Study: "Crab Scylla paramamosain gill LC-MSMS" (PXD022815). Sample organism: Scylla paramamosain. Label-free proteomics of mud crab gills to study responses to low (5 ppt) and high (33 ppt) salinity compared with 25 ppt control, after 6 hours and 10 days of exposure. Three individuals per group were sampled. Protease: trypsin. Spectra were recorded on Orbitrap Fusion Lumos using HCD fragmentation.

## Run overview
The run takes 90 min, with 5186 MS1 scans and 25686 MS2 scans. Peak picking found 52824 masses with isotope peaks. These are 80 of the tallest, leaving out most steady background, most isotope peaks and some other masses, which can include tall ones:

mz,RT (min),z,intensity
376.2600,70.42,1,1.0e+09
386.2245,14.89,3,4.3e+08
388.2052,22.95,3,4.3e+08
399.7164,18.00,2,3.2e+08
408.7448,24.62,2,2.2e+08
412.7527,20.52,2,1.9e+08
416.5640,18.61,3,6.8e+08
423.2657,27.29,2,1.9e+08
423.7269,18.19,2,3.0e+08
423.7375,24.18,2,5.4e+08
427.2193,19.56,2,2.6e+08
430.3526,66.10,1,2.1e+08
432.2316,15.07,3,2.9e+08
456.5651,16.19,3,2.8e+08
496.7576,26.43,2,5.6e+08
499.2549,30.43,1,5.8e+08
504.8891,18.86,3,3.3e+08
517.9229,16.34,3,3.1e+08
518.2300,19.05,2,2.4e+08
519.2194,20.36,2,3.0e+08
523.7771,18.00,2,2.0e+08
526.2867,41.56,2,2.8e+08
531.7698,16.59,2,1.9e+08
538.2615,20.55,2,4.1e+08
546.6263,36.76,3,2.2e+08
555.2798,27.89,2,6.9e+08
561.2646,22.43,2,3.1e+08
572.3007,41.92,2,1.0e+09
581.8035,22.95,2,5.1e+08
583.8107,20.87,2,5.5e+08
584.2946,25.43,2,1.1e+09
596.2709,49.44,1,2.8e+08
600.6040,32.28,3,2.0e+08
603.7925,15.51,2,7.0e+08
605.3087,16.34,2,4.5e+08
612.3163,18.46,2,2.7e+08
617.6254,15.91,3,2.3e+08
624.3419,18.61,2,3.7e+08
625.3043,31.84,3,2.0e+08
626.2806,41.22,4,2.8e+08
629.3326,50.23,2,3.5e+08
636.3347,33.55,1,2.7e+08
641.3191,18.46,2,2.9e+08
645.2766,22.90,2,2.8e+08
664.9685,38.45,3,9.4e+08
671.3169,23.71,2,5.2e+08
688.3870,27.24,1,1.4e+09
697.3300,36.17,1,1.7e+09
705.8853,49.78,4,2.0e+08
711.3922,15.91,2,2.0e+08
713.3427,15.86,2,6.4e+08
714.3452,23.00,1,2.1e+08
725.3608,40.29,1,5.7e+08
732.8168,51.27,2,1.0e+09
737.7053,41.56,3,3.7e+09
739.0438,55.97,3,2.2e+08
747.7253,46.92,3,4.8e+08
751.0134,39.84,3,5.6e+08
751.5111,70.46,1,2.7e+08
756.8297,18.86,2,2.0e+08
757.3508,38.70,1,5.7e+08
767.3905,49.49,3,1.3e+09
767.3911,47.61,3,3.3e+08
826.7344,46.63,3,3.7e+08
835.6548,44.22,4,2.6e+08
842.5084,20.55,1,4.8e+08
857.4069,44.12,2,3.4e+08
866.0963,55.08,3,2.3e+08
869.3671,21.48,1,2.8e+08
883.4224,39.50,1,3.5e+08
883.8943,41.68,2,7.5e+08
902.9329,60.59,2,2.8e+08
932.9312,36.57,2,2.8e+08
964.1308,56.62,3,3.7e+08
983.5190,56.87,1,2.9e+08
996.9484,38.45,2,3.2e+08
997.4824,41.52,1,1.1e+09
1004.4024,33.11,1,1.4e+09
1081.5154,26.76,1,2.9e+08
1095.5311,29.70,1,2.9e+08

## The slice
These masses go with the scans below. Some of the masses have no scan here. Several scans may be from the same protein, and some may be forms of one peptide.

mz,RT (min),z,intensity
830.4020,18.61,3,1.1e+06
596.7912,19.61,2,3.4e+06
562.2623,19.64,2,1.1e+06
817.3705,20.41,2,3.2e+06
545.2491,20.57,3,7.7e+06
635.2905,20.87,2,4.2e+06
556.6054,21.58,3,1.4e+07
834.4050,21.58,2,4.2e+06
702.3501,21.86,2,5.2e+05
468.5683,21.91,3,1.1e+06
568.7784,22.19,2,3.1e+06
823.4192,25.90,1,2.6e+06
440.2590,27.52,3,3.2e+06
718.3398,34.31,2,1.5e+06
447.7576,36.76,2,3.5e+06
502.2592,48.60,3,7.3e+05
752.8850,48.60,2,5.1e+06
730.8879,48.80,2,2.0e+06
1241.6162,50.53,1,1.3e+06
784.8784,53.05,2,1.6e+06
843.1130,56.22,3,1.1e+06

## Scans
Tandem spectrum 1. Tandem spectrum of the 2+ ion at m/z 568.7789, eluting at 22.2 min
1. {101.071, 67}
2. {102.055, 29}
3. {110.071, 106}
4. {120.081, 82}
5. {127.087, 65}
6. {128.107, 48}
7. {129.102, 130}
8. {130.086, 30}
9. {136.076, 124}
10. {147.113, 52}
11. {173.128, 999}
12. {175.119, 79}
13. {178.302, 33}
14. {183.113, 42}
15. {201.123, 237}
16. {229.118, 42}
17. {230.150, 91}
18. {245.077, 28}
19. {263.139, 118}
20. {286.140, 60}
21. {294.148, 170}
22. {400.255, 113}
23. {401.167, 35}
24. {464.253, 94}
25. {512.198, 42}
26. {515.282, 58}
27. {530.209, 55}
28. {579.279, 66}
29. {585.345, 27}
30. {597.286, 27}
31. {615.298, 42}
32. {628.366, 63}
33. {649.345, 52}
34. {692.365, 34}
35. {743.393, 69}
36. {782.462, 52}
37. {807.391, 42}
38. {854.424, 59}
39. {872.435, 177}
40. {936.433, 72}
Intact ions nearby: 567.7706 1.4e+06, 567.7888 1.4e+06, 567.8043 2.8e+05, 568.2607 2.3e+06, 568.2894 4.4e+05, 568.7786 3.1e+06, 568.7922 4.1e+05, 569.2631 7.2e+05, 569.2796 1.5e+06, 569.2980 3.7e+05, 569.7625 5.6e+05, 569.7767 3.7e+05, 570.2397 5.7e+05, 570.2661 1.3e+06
Annotation: immonium E at 102.055, y1-H2O+ at 129.102, y1-NH3+ at 130.086, y1+ at 147.113, a2+ at 173.128, b2-H2O+ at 183.113, b2+ at 201.123, internal VE at 229.118, y2-CH4SO+ at 230.150, internal ED at 245.077, internal LDG at 286.140, y2+ at 294.148, y4-CH4SO+ at 400.255, internal DLDG at 401.167, y4+ at 464.253, y5-CH4SO+ at 515.282, y5+ at 579.279, y6-CH4SO+ at 628.366, y6+ at 692.365, y7-CH4SO+ at 743.393, y7+ at 807.391, y8-CH4SO+ at 872.435, y8+ at 936.433
Proposed sequence: TVEDLDGIM[Oxidation]K, secure
From: 4-hydroxyphenylpyruvate dioxygenase (O3P69_012295, A0AAW0TD98)

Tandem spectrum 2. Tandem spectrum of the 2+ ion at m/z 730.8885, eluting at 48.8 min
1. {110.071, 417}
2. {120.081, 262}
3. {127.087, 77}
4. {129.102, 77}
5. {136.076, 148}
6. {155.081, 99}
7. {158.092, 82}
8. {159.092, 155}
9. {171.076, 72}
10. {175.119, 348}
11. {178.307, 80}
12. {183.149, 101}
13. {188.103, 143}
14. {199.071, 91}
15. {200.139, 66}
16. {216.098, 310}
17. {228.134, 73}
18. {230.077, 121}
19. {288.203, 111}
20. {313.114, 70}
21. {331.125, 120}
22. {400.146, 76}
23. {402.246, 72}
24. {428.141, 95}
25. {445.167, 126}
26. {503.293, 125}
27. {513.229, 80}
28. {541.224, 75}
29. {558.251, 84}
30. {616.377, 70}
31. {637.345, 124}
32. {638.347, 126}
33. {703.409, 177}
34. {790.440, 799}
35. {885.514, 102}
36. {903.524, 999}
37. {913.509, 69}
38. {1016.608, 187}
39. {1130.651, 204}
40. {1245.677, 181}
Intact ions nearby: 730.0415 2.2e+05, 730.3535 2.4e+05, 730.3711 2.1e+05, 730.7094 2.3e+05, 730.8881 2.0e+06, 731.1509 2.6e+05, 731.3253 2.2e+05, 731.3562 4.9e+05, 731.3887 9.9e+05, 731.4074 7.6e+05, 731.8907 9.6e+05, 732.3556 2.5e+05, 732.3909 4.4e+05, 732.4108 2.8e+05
Annotation: y1-NH3+ at 158.092, y1+ at 175.119, a2+ at 188.103, b2-NH3+ at 199.071, internal NI-CO at 200.139, b2+ at 216.098, internal NI at 228.134, internal DN at 230.077, y2+ at 288.203, b3-H2O+ at 313.114, b3+ at 331.125, y3+ at 402.246, b4-NH3+ at 428.141, b4+ at 445.167, y4+ at 503.293, b5-NH3+ at 541.224, b5+ at 558.251, y5+ at 616.377, y6+ at 703.409, y7+ at 790.440, y8-H2O+ at 885.514, y8+ at 903.524, y9+ at 1016.608, y10+ at 1130.651, y11+ at 1245.677
Proposed sequence: NTDNIISSITNLR, secure
From: 4-hydroxyphenylpyruvate dioxygenase (O3P69_012295, A0AAW0TD98)

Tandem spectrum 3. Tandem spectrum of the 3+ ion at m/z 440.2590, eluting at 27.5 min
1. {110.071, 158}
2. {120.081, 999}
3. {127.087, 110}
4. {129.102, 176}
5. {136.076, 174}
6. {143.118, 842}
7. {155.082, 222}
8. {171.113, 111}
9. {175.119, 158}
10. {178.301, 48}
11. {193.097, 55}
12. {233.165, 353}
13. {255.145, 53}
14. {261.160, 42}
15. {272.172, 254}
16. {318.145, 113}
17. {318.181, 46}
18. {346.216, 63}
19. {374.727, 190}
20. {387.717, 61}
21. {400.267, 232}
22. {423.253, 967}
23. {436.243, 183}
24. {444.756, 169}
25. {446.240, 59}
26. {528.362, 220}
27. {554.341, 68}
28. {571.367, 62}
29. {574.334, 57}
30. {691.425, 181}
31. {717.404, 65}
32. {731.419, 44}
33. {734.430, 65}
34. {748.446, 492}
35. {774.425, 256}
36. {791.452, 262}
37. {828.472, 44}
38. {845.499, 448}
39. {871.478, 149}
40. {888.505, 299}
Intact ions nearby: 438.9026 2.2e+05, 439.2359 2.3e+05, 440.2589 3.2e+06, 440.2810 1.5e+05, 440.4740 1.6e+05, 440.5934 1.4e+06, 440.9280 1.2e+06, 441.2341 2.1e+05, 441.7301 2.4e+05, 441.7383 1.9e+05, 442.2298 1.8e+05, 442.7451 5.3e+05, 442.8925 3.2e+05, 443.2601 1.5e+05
Annotation: -
Proposed sequence: unknown

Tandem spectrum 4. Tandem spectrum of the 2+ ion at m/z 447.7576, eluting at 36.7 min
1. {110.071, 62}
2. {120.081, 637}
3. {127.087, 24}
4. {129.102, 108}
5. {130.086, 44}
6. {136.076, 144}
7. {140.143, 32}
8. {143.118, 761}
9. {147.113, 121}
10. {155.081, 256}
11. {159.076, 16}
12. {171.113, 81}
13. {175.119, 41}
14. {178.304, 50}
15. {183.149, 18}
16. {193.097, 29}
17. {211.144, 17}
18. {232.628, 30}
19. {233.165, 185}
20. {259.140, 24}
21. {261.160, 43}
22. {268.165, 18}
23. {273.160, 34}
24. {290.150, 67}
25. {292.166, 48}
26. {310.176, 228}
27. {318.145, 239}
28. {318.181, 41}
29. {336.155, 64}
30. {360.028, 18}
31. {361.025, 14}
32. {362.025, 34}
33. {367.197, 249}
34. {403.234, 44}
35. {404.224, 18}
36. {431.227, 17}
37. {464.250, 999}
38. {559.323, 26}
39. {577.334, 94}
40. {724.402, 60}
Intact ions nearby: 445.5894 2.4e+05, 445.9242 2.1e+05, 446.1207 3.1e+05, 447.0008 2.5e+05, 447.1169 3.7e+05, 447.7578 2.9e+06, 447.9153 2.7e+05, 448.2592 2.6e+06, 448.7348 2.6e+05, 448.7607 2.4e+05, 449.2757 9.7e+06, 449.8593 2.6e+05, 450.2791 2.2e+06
Annotation: immonium F at 120.081, internal PG-CO at 127.087, y1-H2O+ at 129.102, y1-NH3+ at 130.086, immonium Y at 136.076, a2+ at 143.118, y1+ at 147.113, internal PG at 155.081, b2+ at 171.113, internal LP-CO at 183.149, internal LP at 211.144, y4++ at 232.628, internal LF-CO at 233.165, internal LF at 261.160, internal LPG at 268.165, y2-H2O+ at 292.166, y2+ at 310.176, internal PGY at 318.145, b3+ at 318.181, y3+ at 367.197, internal LPGY at 431.227, y4+ at 464.250, y5+ at 577.334, y6+ at 724.402
Proposed sequence: GLFLPGYK, secure
From: 4-hydroxyphenylpyruvate dioxygenase (O3P69_012295, A0AAW0TD98)

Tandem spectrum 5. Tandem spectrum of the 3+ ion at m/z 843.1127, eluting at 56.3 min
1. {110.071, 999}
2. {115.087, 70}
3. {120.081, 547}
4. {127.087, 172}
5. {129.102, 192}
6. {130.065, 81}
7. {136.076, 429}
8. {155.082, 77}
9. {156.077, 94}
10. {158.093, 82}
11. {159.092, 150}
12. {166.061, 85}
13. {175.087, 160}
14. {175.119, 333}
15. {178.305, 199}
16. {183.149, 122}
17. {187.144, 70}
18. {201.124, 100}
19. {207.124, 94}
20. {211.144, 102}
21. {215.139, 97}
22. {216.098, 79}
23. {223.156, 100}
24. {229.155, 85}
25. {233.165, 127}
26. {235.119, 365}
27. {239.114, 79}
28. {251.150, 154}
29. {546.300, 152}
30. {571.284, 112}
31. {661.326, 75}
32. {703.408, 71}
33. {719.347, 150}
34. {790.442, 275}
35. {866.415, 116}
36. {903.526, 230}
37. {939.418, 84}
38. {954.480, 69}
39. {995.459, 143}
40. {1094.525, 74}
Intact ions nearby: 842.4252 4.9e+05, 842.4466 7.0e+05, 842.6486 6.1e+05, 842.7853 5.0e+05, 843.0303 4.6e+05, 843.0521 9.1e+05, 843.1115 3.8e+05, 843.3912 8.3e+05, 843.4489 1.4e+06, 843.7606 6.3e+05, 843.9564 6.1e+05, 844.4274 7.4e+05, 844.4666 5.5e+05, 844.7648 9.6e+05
Relative to scan 2, the neutral mass is about 1066.55 Da heavier. Shared peaks include that scan's y1+, y6+, y7+ and y8+.
Annotation: immonium H at 110.071, immonium Y at 136.076, y1-NH3+ at 158.093, y1+ at 175.119, y6+ at 703.408, y7+ at 790.442, b9-NH3+ at 866.415, y8+ at 903.526, b10+ at 954.480
Proposed sequence: YGGAGVQHIALNTDNIISSITNLR, uncertain
From: 4-hydroxyphenylpyruvate dioxygenase (O3P69_012295, A0AAW0TD98), if the peptide is right

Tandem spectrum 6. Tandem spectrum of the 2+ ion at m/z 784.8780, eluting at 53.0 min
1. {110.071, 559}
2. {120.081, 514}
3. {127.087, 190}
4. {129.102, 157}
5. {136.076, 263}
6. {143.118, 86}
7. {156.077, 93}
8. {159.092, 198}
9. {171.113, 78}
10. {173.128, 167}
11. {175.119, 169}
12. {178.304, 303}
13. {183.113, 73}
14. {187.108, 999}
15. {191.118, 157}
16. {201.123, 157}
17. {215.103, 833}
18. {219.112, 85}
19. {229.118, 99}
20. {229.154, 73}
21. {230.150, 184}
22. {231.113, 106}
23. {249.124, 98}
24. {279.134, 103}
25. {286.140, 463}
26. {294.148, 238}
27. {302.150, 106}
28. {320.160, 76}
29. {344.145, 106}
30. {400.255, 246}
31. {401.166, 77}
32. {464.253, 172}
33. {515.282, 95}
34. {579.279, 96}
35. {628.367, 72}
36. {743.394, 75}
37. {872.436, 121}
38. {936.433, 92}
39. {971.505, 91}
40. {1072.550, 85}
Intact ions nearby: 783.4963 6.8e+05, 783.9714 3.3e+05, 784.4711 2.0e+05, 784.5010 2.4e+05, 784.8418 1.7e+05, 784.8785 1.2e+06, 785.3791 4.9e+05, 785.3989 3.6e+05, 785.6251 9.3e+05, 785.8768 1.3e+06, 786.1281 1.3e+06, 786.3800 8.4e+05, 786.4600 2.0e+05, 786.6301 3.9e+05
Against scan 1, this peptide measures about 432.20 Da heavier. Shared peaks include scan 1's y2+, y4+, y5+ and y8+.
Annotation: immonium F at 120.081, y1-H2O+ at 129.102, internal VA-CO at 143.118, internal VA at 171.113, internal TV-CO at 173.128, internal TV-H2O at 183.113, a2+ at 187.108, internal AF-CO at 191.118, internal TV at 201.123, b2+ at 215.103, internal AF at 219.112, internal VE at 229.118, y2-CH4SO+ at 230.150, internal FT-H2O at 231.113, internal FT at 249.124, b3+ at 286.140, y2+ at 294.148, internal AFT-H2O at 302.150, internal AFT at 320.160, internal VED at 344.145, y4-CH4SO+ at 400.255, internal DLDG at 401.166, y4+ at 464.253, y5-CH4SO+ at 515.282, y5+ at 579.279, y6-CH4SO+ at 628.367, y7-CH4SO+ at 743.394, y8-CH4SO+ at 872.436, y8+ at 936.433, y9-CH4SO+ at 971.505, y10-CH4SO+ at 1072.550
Proposed sequence: DVAFTVEDLDGIM[Oxidation]K, probable
From: 4-hydroxyphenylpyruvate dioxygenase (O3P69_012295, A0AAW0TD98)

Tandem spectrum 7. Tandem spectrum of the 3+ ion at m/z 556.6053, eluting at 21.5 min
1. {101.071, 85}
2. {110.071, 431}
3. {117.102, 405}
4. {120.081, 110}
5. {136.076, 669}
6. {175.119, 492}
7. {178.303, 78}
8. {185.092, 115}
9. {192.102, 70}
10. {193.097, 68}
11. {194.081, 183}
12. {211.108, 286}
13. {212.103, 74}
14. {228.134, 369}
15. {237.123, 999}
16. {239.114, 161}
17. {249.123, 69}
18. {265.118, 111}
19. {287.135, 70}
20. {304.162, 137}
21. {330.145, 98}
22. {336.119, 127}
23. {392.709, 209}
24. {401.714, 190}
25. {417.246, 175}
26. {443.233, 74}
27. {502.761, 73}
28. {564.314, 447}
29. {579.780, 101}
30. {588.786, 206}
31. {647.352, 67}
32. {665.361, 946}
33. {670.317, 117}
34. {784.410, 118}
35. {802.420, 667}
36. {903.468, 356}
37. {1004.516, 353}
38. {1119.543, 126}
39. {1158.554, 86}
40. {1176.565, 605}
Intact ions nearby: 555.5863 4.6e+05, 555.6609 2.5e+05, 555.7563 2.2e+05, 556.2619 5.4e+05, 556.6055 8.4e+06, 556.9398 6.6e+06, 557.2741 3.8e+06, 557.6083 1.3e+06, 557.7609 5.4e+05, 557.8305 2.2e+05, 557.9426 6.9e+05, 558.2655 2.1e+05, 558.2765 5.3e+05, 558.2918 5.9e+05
Annotation: immonium Q at 101.071, immonium H at 110.071, immonium F at 120.081, immonium Y at 136.076, y1+ at 175.119, b2-NH3+ at 211.108, b2+ at 228.134, internal TY-CO at 237.123, internal TH at 239.114, internal TF at 249.123, internal TY at 265.118, y2-NH3+ at 287.135, y2+ at 304.162, internal YGD at 336.119, y6-H2O++ at 392.709, y6++ at 401.714, y3+ at 417.246, y7-H2O++ at 443.233, y8++ at 502.761, y4+ at 564.314, y10-H2O++ at 579.780, y10++ at 588.786, y5-H2O+ at 647.352, y5+ at 665.361, y11++ at 670.317, y6-H2O+ at 784.410, y6+ at 802.420, y7+ at 903.468, y8+ at 1004.516, y9+ at 1119.543, y10-H2O+ at 1158.554, y10+ at 1176.565
Proposed sequence: VQTYGDTTHTFIER, secure
From: 4-hydroxyphenylpyruvate dioxygenase (O3P69_012295, A0AAW0TD98)

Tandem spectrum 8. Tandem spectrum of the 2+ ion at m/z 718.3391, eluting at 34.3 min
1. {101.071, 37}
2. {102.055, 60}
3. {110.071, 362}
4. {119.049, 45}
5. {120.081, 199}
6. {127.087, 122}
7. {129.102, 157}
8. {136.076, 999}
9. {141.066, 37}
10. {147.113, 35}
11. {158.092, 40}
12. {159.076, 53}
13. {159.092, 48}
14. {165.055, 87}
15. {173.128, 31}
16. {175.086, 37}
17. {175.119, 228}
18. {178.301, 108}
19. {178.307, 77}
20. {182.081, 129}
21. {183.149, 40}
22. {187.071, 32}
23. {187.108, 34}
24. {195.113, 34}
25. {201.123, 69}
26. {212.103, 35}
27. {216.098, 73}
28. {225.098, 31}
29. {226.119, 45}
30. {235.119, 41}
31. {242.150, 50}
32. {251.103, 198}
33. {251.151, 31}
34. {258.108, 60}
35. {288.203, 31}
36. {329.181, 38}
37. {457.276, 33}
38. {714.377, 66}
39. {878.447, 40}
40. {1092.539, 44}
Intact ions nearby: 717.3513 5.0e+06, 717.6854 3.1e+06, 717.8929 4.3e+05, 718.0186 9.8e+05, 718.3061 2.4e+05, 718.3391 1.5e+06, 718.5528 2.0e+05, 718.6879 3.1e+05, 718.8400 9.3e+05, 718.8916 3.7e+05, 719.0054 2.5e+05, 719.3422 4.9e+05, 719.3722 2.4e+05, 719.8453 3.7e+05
Annotation: immonium Q at 101.071, immonium E at 102.055, immonium Y at 136.076, y1+ at 182.081, internal SQI at 329.181, b4+ at 457.276, b6+ at 714.377
Proposed sequence: KSQIQEYVDYY, favoured
From: 4-hydroxyphenylpyruvate dioxygenase (O3P69_012295, A0AAW0TD98), if the peptide is right

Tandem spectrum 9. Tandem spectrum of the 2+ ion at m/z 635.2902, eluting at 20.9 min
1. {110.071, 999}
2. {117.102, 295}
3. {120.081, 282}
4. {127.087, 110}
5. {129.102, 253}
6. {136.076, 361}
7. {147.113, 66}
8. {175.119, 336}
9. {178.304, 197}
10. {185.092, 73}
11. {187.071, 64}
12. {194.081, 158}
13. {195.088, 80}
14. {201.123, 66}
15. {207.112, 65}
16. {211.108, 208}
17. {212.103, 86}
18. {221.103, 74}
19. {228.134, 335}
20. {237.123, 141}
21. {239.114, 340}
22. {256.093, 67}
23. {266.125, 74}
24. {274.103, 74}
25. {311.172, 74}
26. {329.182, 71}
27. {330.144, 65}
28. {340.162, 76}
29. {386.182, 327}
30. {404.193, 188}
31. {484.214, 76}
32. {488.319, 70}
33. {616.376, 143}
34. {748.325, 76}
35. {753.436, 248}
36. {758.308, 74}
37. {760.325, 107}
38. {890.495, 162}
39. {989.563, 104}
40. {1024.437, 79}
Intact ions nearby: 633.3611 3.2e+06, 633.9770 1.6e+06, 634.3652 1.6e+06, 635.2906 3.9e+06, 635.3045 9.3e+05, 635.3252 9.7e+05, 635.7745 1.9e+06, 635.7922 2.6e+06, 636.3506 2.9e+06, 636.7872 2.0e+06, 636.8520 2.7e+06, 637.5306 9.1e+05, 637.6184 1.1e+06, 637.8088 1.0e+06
Annotation: immonium H at 110.071, immonium F at 120.081, immonium Y at 136.076, b2-NH3+ at 211.108, internal TH-H2O at 221.103, b2+ at 228.134, internal TH at 239.114, internal GDT-H2O at 256.093, internal GDT at 274.103, b3-H2O+ at 311.172, b3+ at 329.182, internal TTH at 340.162, y3-H2O+ at 386.182, y3+ at 404.193, b7-NH3+ at 748.325, y7-H2O+ at 760.325, y9-H2O+ at 1024.437
Proposed sequence: VQTYGDTTHTF, uncertain
From: 4-hydroxyphenylpyruvate dioxygenase (O3P69_012295, A0AAW0TD98), if the peptide is right

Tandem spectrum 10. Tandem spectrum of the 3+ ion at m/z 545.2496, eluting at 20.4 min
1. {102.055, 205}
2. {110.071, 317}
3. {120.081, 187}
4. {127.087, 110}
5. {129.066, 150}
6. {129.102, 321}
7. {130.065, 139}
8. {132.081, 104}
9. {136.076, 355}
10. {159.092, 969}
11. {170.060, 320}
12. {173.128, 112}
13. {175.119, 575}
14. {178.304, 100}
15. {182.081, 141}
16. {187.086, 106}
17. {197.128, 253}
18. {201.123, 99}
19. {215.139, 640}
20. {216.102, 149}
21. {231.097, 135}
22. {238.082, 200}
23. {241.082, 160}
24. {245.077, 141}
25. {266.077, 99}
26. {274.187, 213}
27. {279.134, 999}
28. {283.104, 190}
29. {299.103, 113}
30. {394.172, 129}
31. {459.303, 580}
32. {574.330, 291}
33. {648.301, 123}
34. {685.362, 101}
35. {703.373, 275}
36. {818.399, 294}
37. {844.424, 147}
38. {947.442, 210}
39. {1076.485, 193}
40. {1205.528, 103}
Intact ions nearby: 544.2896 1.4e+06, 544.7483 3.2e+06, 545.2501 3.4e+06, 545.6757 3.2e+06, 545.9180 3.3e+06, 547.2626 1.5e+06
Annotation: a1+ at 102.055, immonium W at 159.092, y1+ at 175.119, a2+ at 215.139, internal ED at 245.077, y2+ at 274.187, y4+ at 459.303, y5+ at 574.330, y6-H2O+ at 685.362, y6+ at 703.373, y7+ at 818.399, y8+ at 947.442, y9+ at 1076.485, y10+ at 1205.528
Proposed sequence: EIWEEEDEDGKVR, secure
From: 4-hydroxyphenylpyruvate dioxygenase (O3P69_012295, A0AAW0TD98)

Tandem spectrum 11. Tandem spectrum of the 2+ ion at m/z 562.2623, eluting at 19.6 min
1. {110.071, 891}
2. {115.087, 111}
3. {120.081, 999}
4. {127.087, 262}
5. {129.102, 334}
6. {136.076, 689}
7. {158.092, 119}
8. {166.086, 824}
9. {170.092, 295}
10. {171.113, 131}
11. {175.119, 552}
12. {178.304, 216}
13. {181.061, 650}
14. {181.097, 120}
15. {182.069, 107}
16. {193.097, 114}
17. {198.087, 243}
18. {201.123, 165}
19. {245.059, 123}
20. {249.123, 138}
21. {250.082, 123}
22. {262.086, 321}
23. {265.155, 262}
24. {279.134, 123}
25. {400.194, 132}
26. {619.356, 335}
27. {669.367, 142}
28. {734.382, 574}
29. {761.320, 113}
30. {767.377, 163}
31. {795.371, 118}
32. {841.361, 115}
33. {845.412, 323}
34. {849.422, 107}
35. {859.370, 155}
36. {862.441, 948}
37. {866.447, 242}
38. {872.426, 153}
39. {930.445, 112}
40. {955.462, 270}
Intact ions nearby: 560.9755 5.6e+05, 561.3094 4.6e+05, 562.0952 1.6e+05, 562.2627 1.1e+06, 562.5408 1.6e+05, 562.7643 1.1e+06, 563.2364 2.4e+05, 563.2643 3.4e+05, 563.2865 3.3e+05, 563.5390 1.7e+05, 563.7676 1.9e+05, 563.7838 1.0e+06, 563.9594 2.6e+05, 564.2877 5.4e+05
Annotation: immonium F at 120.081, y1+ at 166.086, b2-CH4SO+ at 198.087, internal TV at 201.123, b2-NH3+ at 245.059, b2+ at 262.086, y2+ at 265.155, internal QDR at 400.194, y5+ at 619.356, y6+ at 734.382, b7-CH4SO+ at 795.371, b7-H2O+ at 841.361, y7-NH3+ at 845.412, b7+ at 859.370, y7+ at 862.441
Proposed sequence: NM[Oxidation]QDRPTVF, secure
From: 4-hydroxyphenylpyruvate dioxygenase (O3P69_012295, A0AAW0TD98)

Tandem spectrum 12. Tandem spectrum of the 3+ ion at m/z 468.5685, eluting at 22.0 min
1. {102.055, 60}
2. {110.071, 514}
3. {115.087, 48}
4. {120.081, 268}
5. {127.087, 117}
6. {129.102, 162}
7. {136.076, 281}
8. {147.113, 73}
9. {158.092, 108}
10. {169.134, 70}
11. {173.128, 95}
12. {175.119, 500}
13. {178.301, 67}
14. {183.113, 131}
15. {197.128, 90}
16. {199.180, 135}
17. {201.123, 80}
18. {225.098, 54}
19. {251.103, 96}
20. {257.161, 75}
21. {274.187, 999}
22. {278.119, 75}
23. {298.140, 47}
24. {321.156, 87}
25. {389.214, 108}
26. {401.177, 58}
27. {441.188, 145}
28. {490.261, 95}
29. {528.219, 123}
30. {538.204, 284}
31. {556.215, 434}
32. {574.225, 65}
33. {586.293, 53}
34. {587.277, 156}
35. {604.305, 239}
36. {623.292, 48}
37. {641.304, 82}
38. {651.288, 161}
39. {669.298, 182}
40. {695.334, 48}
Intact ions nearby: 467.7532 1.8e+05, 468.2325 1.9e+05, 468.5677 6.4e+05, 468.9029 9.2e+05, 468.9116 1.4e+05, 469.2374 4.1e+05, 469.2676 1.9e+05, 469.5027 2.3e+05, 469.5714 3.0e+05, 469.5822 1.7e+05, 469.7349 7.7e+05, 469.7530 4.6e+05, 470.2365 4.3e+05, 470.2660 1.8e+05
Annotation: a1+ at 102.055, immonium H at 110.071, immonium Y at 136.076, y1-NH3+ at 158.092, internal SL-CO at 173.128, y1+ at 175.119, internal SL-H2O at 183.113, internal SL at 201.123, internal HS at 225.098, y2-NH3+ at 257.161, y2+ at 274.187, y3+ at 389.214, y4+ at 490.261, b5-H2O+ at 556.215, b5+ at 574.225, y5-H2O+ at 586.293, y5-NH3+ at 587.277, y5+ at 604.305, b6-H2O+ at 669.298
Proposed sequence: EGYHSLINTDVR, secure
From: Xylose isomerase (O3P69_002991, A0AAW0UMC4)

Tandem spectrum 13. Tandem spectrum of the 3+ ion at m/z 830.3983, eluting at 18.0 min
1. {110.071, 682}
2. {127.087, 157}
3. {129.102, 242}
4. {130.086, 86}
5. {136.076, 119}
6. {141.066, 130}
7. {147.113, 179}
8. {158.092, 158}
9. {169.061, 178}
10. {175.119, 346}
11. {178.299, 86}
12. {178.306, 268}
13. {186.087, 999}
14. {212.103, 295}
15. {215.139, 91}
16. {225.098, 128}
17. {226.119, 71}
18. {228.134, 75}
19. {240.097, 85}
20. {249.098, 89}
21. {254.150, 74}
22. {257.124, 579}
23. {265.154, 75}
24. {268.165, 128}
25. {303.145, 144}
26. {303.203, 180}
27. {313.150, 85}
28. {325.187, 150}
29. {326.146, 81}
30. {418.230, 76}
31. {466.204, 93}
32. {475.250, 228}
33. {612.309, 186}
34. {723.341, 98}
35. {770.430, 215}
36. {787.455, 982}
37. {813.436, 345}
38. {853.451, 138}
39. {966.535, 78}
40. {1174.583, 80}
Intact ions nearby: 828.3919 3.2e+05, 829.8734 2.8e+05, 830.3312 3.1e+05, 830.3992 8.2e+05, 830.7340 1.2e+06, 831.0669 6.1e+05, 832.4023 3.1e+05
Annotation: immonium H at 110.071, y1-H2O+ at 129.102, y1-NH3+ at 130.086, y1+ at 147.113, a2+ at 158.092, b2-NH3+ at 169.061, b2+ at 186.087, internal PN at 212.103, internal LT at 215.139, b3-NH3+ at 240.097, b3+ at 257.124, y3+ at 303.203, internal TPN at 313.150, internal PNN at 326.146, y4+ at 418.230, y5+ at 475.250, y6+ at 612.309, y7-NH3+ at 723.341, y8+ at 853.451, y9+ at 966.535
Proposed sequence: ANALTPNNEEM[Oxidation]GQHLIQHGDGVK, probable
From: 4-hydroxyphenylpyruvate dioxygenase (O3P69_012295, A0AAW0TD98)

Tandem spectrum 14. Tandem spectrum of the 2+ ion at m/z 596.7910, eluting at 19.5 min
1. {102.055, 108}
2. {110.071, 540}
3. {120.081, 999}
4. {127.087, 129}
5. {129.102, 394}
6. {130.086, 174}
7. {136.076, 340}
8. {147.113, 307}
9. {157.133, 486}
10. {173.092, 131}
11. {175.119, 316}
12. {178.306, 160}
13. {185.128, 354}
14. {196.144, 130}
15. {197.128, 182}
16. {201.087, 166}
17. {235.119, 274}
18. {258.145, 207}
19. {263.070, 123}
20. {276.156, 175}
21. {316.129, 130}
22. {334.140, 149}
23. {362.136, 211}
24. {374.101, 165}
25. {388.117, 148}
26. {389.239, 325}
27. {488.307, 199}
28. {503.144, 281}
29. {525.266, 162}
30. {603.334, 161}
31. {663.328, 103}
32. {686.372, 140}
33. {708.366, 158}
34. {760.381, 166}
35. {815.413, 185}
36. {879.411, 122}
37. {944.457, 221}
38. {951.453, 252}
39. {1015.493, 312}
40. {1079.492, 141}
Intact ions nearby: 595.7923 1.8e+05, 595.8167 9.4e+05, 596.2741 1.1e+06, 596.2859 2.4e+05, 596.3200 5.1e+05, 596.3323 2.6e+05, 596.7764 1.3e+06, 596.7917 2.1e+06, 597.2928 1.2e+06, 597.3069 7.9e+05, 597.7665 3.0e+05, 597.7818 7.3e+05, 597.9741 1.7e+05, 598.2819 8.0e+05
Annotation: immonium E at 102.055, y1-H2O+ at 129.102, y1-NH3+ at 130.086, y1+ at 147.113, a2+ at 157.133, b2+ at 185.128, y2-H2O+ at 258.145, y2+ at 276.156, internal M[Oxidation]DV at 362.136, y3+ at 389.239, y4+ at 488.307, y5+ at 603.334, y6-CH4SO+ at 686.372, y7-CH4SO+ at 815.413, y7+ at 879.411, y8-CH4SO+ at 944.457, y9-CH4SO+ at 1015.493, y9+ at 1079.492
Proposed sequence: IAEEM[Oxidation]DVLEK, secure
From: 4-hydroxyphenylpyruvate dioxygenase (O3P69_012295, A0AAW0TD98)

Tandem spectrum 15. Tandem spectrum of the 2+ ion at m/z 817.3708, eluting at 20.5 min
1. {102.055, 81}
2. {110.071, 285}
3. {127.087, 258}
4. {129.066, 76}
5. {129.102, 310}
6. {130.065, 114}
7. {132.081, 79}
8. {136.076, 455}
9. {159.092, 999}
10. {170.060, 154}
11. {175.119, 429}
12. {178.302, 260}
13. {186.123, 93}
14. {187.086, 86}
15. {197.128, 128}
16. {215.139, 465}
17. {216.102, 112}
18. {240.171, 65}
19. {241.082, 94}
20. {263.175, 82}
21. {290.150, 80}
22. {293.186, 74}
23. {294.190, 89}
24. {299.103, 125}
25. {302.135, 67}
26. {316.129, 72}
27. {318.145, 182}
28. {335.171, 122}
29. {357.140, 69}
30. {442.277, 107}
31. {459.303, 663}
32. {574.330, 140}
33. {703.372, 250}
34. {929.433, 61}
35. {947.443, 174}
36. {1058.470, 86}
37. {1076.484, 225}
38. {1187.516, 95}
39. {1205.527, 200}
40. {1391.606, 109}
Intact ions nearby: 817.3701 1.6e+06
Same neutral mass as scan 10, in a different charge state and at about the same time. The peaks in common include that scan's y1+, y4+, y5+, y6+, y8+, y9+ and y10+.
Annotation: a1+ at 102.055, immonium W at 159.092, y1+ at 175.119, internal GK at 186.123, a2+ at 215.139, internal WE at 316.129, y4-NH3+ at 442.277, y4+ at 459.303, y5+ at 574.330, y6+ at 703.372, y8-H2O+ at 929.433, y8+ at 947.443, y9-H2O+ at 1058.470, y9+ at 1076.484, y10-H2O+ at 1187.516, y10+ at 1205.527, y11+ at 1391.606
Proposed sequence: EIWEEEDEDGKVR, secure
From: 4-hydroxyphenylpyruvate dioxygenase (O3P69_012295, A0AAW0TD98)

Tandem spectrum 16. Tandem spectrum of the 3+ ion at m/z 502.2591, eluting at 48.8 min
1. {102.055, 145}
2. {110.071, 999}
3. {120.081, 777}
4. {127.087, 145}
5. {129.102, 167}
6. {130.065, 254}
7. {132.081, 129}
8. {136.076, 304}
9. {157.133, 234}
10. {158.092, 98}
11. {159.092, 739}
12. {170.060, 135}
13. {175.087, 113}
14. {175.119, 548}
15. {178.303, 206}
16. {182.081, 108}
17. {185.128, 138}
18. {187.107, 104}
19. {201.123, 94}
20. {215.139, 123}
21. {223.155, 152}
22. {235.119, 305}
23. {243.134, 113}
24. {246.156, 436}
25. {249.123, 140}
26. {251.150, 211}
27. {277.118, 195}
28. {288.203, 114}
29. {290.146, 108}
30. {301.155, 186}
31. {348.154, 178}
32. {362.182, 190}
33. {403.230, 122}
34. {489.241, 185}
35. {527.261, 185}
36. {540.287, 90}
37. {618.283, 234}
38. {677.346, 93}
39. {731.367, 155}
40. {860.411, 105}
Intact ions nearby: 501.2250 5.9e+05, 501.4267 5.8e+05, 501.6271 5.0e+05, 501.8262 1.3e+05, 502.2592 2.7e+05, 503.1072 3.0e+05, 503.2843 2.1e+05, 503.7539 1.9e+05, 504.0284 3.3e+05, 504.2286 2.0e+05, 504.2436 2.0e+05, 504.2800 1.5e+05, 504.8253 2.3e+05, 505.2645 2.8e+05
Annotation: immonium E at 102.055, immonium F at 120.081, a2+ at 157.133, y1-NH3+ at 158.092, y1+ at 175.119, b2+ at 185.128, y2+ at 246.156, internal FEA at 348.154, y4+ at 489.241, y5+ at 618.283, y6+ at 731.367, y7+ at 860.411
Proposed sequence: ALFEAIELEQDAR, secure
From: 4-hydroxyphenylpyruvate dioxygenase (O3P69_012295, A0AAW0TD98)

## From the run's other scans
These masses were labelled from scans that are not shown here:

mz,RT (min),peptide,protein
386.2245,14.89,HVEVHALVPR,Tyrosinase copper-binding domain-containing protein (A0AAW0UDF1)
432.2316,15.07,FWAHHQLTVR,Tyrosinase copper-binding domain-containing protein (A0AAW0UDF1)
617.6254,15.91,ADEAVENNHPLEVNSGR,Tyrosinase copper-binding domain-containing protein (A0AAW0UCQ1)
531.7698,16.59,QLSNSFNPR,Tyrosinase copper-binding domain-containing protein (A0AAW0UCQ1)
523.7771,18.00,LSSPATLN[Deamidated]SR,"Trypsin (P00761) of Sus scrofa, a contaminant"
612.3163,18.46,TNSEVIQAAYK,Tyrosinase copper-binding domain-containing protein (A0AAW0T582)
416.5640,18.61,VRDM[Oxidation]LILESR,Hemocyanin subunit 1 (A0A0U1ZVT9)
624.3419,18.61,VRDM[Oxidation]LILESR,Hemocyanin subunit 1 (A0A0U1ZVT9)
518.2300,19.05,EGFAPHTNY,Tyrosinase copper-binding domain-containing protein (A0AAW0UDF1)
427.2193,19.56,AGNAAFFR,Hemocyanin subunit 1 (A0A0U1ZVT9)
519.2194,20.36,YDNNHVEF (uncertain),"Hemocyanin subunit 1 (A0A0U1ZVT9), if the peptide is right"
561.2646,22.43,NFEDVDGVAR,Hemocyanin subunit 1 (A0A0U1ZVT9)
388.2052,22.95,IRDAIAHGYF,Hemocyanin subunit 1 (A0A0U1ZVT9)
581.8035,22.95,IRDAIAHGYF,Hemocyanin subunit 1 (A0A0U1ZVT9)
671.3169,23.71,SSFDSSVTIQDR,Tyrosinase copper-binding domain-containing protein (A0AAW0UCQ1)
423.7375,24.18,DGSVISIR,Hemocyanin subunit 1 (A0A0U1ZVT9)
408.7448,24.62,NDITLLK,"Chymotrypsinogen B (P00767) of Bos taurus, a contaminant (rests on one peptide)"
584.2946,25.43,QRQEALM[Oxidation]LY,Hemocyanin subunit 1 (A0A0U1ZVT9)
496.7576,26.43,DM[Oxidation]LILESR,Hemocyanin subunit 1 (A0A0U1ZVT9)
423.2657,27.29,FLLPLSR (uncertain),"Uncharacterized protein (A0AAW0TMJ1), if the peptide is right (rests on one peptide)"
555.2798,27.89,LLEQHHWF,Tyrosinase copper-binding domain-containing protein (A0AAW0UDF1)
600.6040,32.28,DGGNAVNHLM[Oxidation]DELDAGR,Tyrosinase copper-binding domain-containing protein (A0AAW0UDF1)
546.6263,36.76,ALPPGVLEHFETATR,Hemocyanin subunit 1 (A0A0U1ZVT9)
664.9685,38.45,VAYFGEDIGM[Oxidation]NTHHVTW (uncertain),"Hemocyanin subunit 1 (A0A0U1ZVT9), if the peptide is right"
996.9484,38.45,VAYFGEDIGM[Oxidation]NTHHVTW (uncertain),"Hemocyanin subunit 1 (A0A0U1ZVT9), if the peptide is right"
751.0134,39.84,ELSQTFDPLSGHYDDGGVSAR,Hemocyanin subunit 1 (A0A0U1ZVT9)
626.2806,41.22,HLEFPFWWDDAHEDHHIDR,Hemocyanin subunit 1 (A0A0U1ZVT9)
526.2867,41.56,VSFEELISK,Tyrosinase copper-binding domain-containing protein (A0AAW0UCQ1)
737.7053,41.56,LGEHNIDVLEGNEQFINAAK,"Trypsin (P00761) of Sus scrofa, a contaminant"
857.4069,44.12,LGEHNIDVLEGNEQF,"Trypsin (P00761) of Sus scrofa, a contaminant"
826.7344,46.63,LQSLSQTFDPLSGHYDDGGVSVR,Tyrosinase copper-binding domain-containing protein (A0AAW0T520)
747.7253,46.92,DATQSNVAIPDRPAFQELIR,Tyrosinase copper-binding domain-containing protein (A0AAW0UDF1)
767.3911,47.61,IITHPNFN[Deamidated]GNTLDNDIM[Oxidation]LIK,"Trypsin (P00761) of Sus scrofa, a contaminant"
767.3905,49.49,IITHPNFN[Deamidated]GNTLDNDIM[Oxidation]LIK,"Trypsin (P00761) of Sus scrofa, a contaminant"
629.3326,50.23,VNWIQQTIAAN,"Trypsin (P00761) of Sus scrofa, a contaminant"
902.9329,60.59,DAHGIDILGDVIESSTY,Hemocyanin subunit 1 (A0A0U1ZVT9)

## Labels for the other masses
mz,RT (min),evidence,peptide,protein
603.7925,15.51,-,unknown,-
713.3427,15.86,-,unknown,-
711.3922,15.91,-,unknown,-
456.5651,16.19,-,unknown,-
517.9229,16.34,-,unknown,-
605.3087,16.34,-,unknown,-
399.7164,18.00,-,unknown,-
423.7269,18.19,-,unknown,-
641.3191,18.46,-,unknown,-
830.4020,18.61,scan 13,ANALTPNNEEM[Oxidation]GQHLIQHGDGVK,4-hydroxyphenylpyruvate dioxygenase (A0AAW0TD98)
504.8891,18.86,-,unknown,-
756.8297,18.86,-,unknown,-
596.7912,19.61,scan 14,IAEEM[Oxidation]DVLEK,4-hydroxyphenylpyruvate dioxygenase (A0AAW0TD98)
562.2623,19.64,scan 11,NM[Oxidation]QDRPTVF,4-hydroxyphenylpyruvate dioxygenase (A0AAW0TD98)
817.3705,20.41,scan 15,EIWEEEDEDGKVR,4-hydroxyphenylpyruvate dioxygenase (A0AAW0TD98)
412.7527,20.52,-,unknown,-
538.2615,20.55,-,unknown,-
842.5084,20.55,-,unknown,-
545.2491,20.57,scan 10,EIWEEEDEDGKVR,4-hydroxyphenylpyruvate dioxygenase (A0AAW0TD98)
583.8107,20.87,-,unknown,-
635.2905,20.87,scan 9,VQTYGDTTHTF (uncertain),"4-hydroxyphenylpyruvate dioxygenase (A0AAW0TD98), if the peptide is right"
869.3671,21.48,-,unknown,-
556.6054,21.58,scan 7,VQTYGDTTHTFIER,4-hydroxyphenylpyruvate dioxygenase (A0AAW0TD98)
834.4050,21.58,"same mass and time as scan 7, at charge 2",VQTYGDTTHTFIER,4-hydroxyphenylpyruvate dioxygenase (A0AAW0TD98)
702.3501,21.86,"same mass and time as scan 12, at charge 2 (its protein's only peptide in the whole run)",EGYHSLINTDVR,Xylose isomerase (A0AAW0UMC4) (rests on one peptide)
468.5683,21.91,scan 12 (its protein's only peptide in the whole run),EGYHSLINTDVR,Xylose isomerase (A0AAW0UMC4) (rests on one peptide)
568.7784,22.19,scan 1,TVEDLDGIM[Oxidation]K,4-hydroxyphenylpyruvate dioxygenase (A0AAW0TD98)
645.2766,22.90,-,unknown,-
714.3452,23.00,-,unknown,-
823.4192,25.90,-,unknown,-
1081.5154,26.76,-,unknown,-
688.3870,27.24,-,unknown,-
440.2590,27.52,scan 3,unknown,-
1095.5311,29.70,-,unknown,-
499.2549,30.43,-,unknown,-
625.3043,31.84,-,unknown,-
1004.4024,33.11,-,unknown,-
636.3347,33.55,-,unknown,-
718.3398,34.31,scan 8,KSQIQEYVDYY (uncertain),"4-hydroxyphenylpyruvate dioxygenase (A0AAW0TD98), if the peptide is right"
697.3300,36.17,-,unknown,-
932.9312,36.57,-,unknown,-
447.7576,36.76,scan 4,GLFLPGYK,4-hydroxyphenylpyruvate dioxygenase (A0AAW0TD98)
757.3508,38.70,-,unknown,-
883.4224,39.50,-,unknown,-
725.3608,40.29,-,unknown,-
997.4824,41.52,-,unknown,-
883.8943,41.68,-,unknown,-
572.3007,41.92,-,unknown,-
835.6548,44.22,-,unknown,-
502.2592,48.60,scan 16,ALFEAIELEQDAR,4-hydroxyphenylpyruvate dioxygenase (A0AAW0TD98)
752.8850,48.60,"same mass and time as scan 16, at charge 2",ALFEAIELEQDAR,4-hydroxyphenylpyruvate dioxygenase (A0AAW0TD98)
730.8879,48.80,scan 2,NTDNIISSITNLR,4-hydroxyphenylpyruvate dioxygenase (A0AAW0TD98)
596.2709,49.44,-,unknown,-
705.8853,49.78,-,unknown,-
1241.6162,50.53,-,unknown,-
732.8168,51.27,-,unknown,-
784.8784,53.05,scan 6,DVAFTVEDLDGIM[Oxidation]K,4-hydroxyphenylpyruvate dioxygenase (A0AAW0TD98)
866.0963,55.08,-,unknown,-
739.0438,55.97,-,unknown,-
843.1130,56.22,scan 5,YGGAGVQHIALNTDNIISSITNLR (uncertain),"4-hydroxyphenylpyruvate dioxygenase (A0AAW0TD98), if the peptide is right"
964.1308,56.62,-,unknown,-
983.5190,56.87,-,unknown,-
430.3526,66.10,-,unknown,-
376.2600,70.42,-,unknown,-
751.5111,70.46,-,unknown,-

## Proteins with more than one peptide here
- Scans 1, 2, 4, 6, 7, 10, 11, 13, 14, 15 and 16: 10 peptides of 4-hydroxyphenylpyruvate dioxygenase (O3P69_012295, A0AAW0TD98). These scans cover residues 72-108, 120-132, 136-149, 154-161, 271-283, 311-320, 340-348 and 367-379 of its 382 residues. Scans 5, 8 and 9 may belong here too.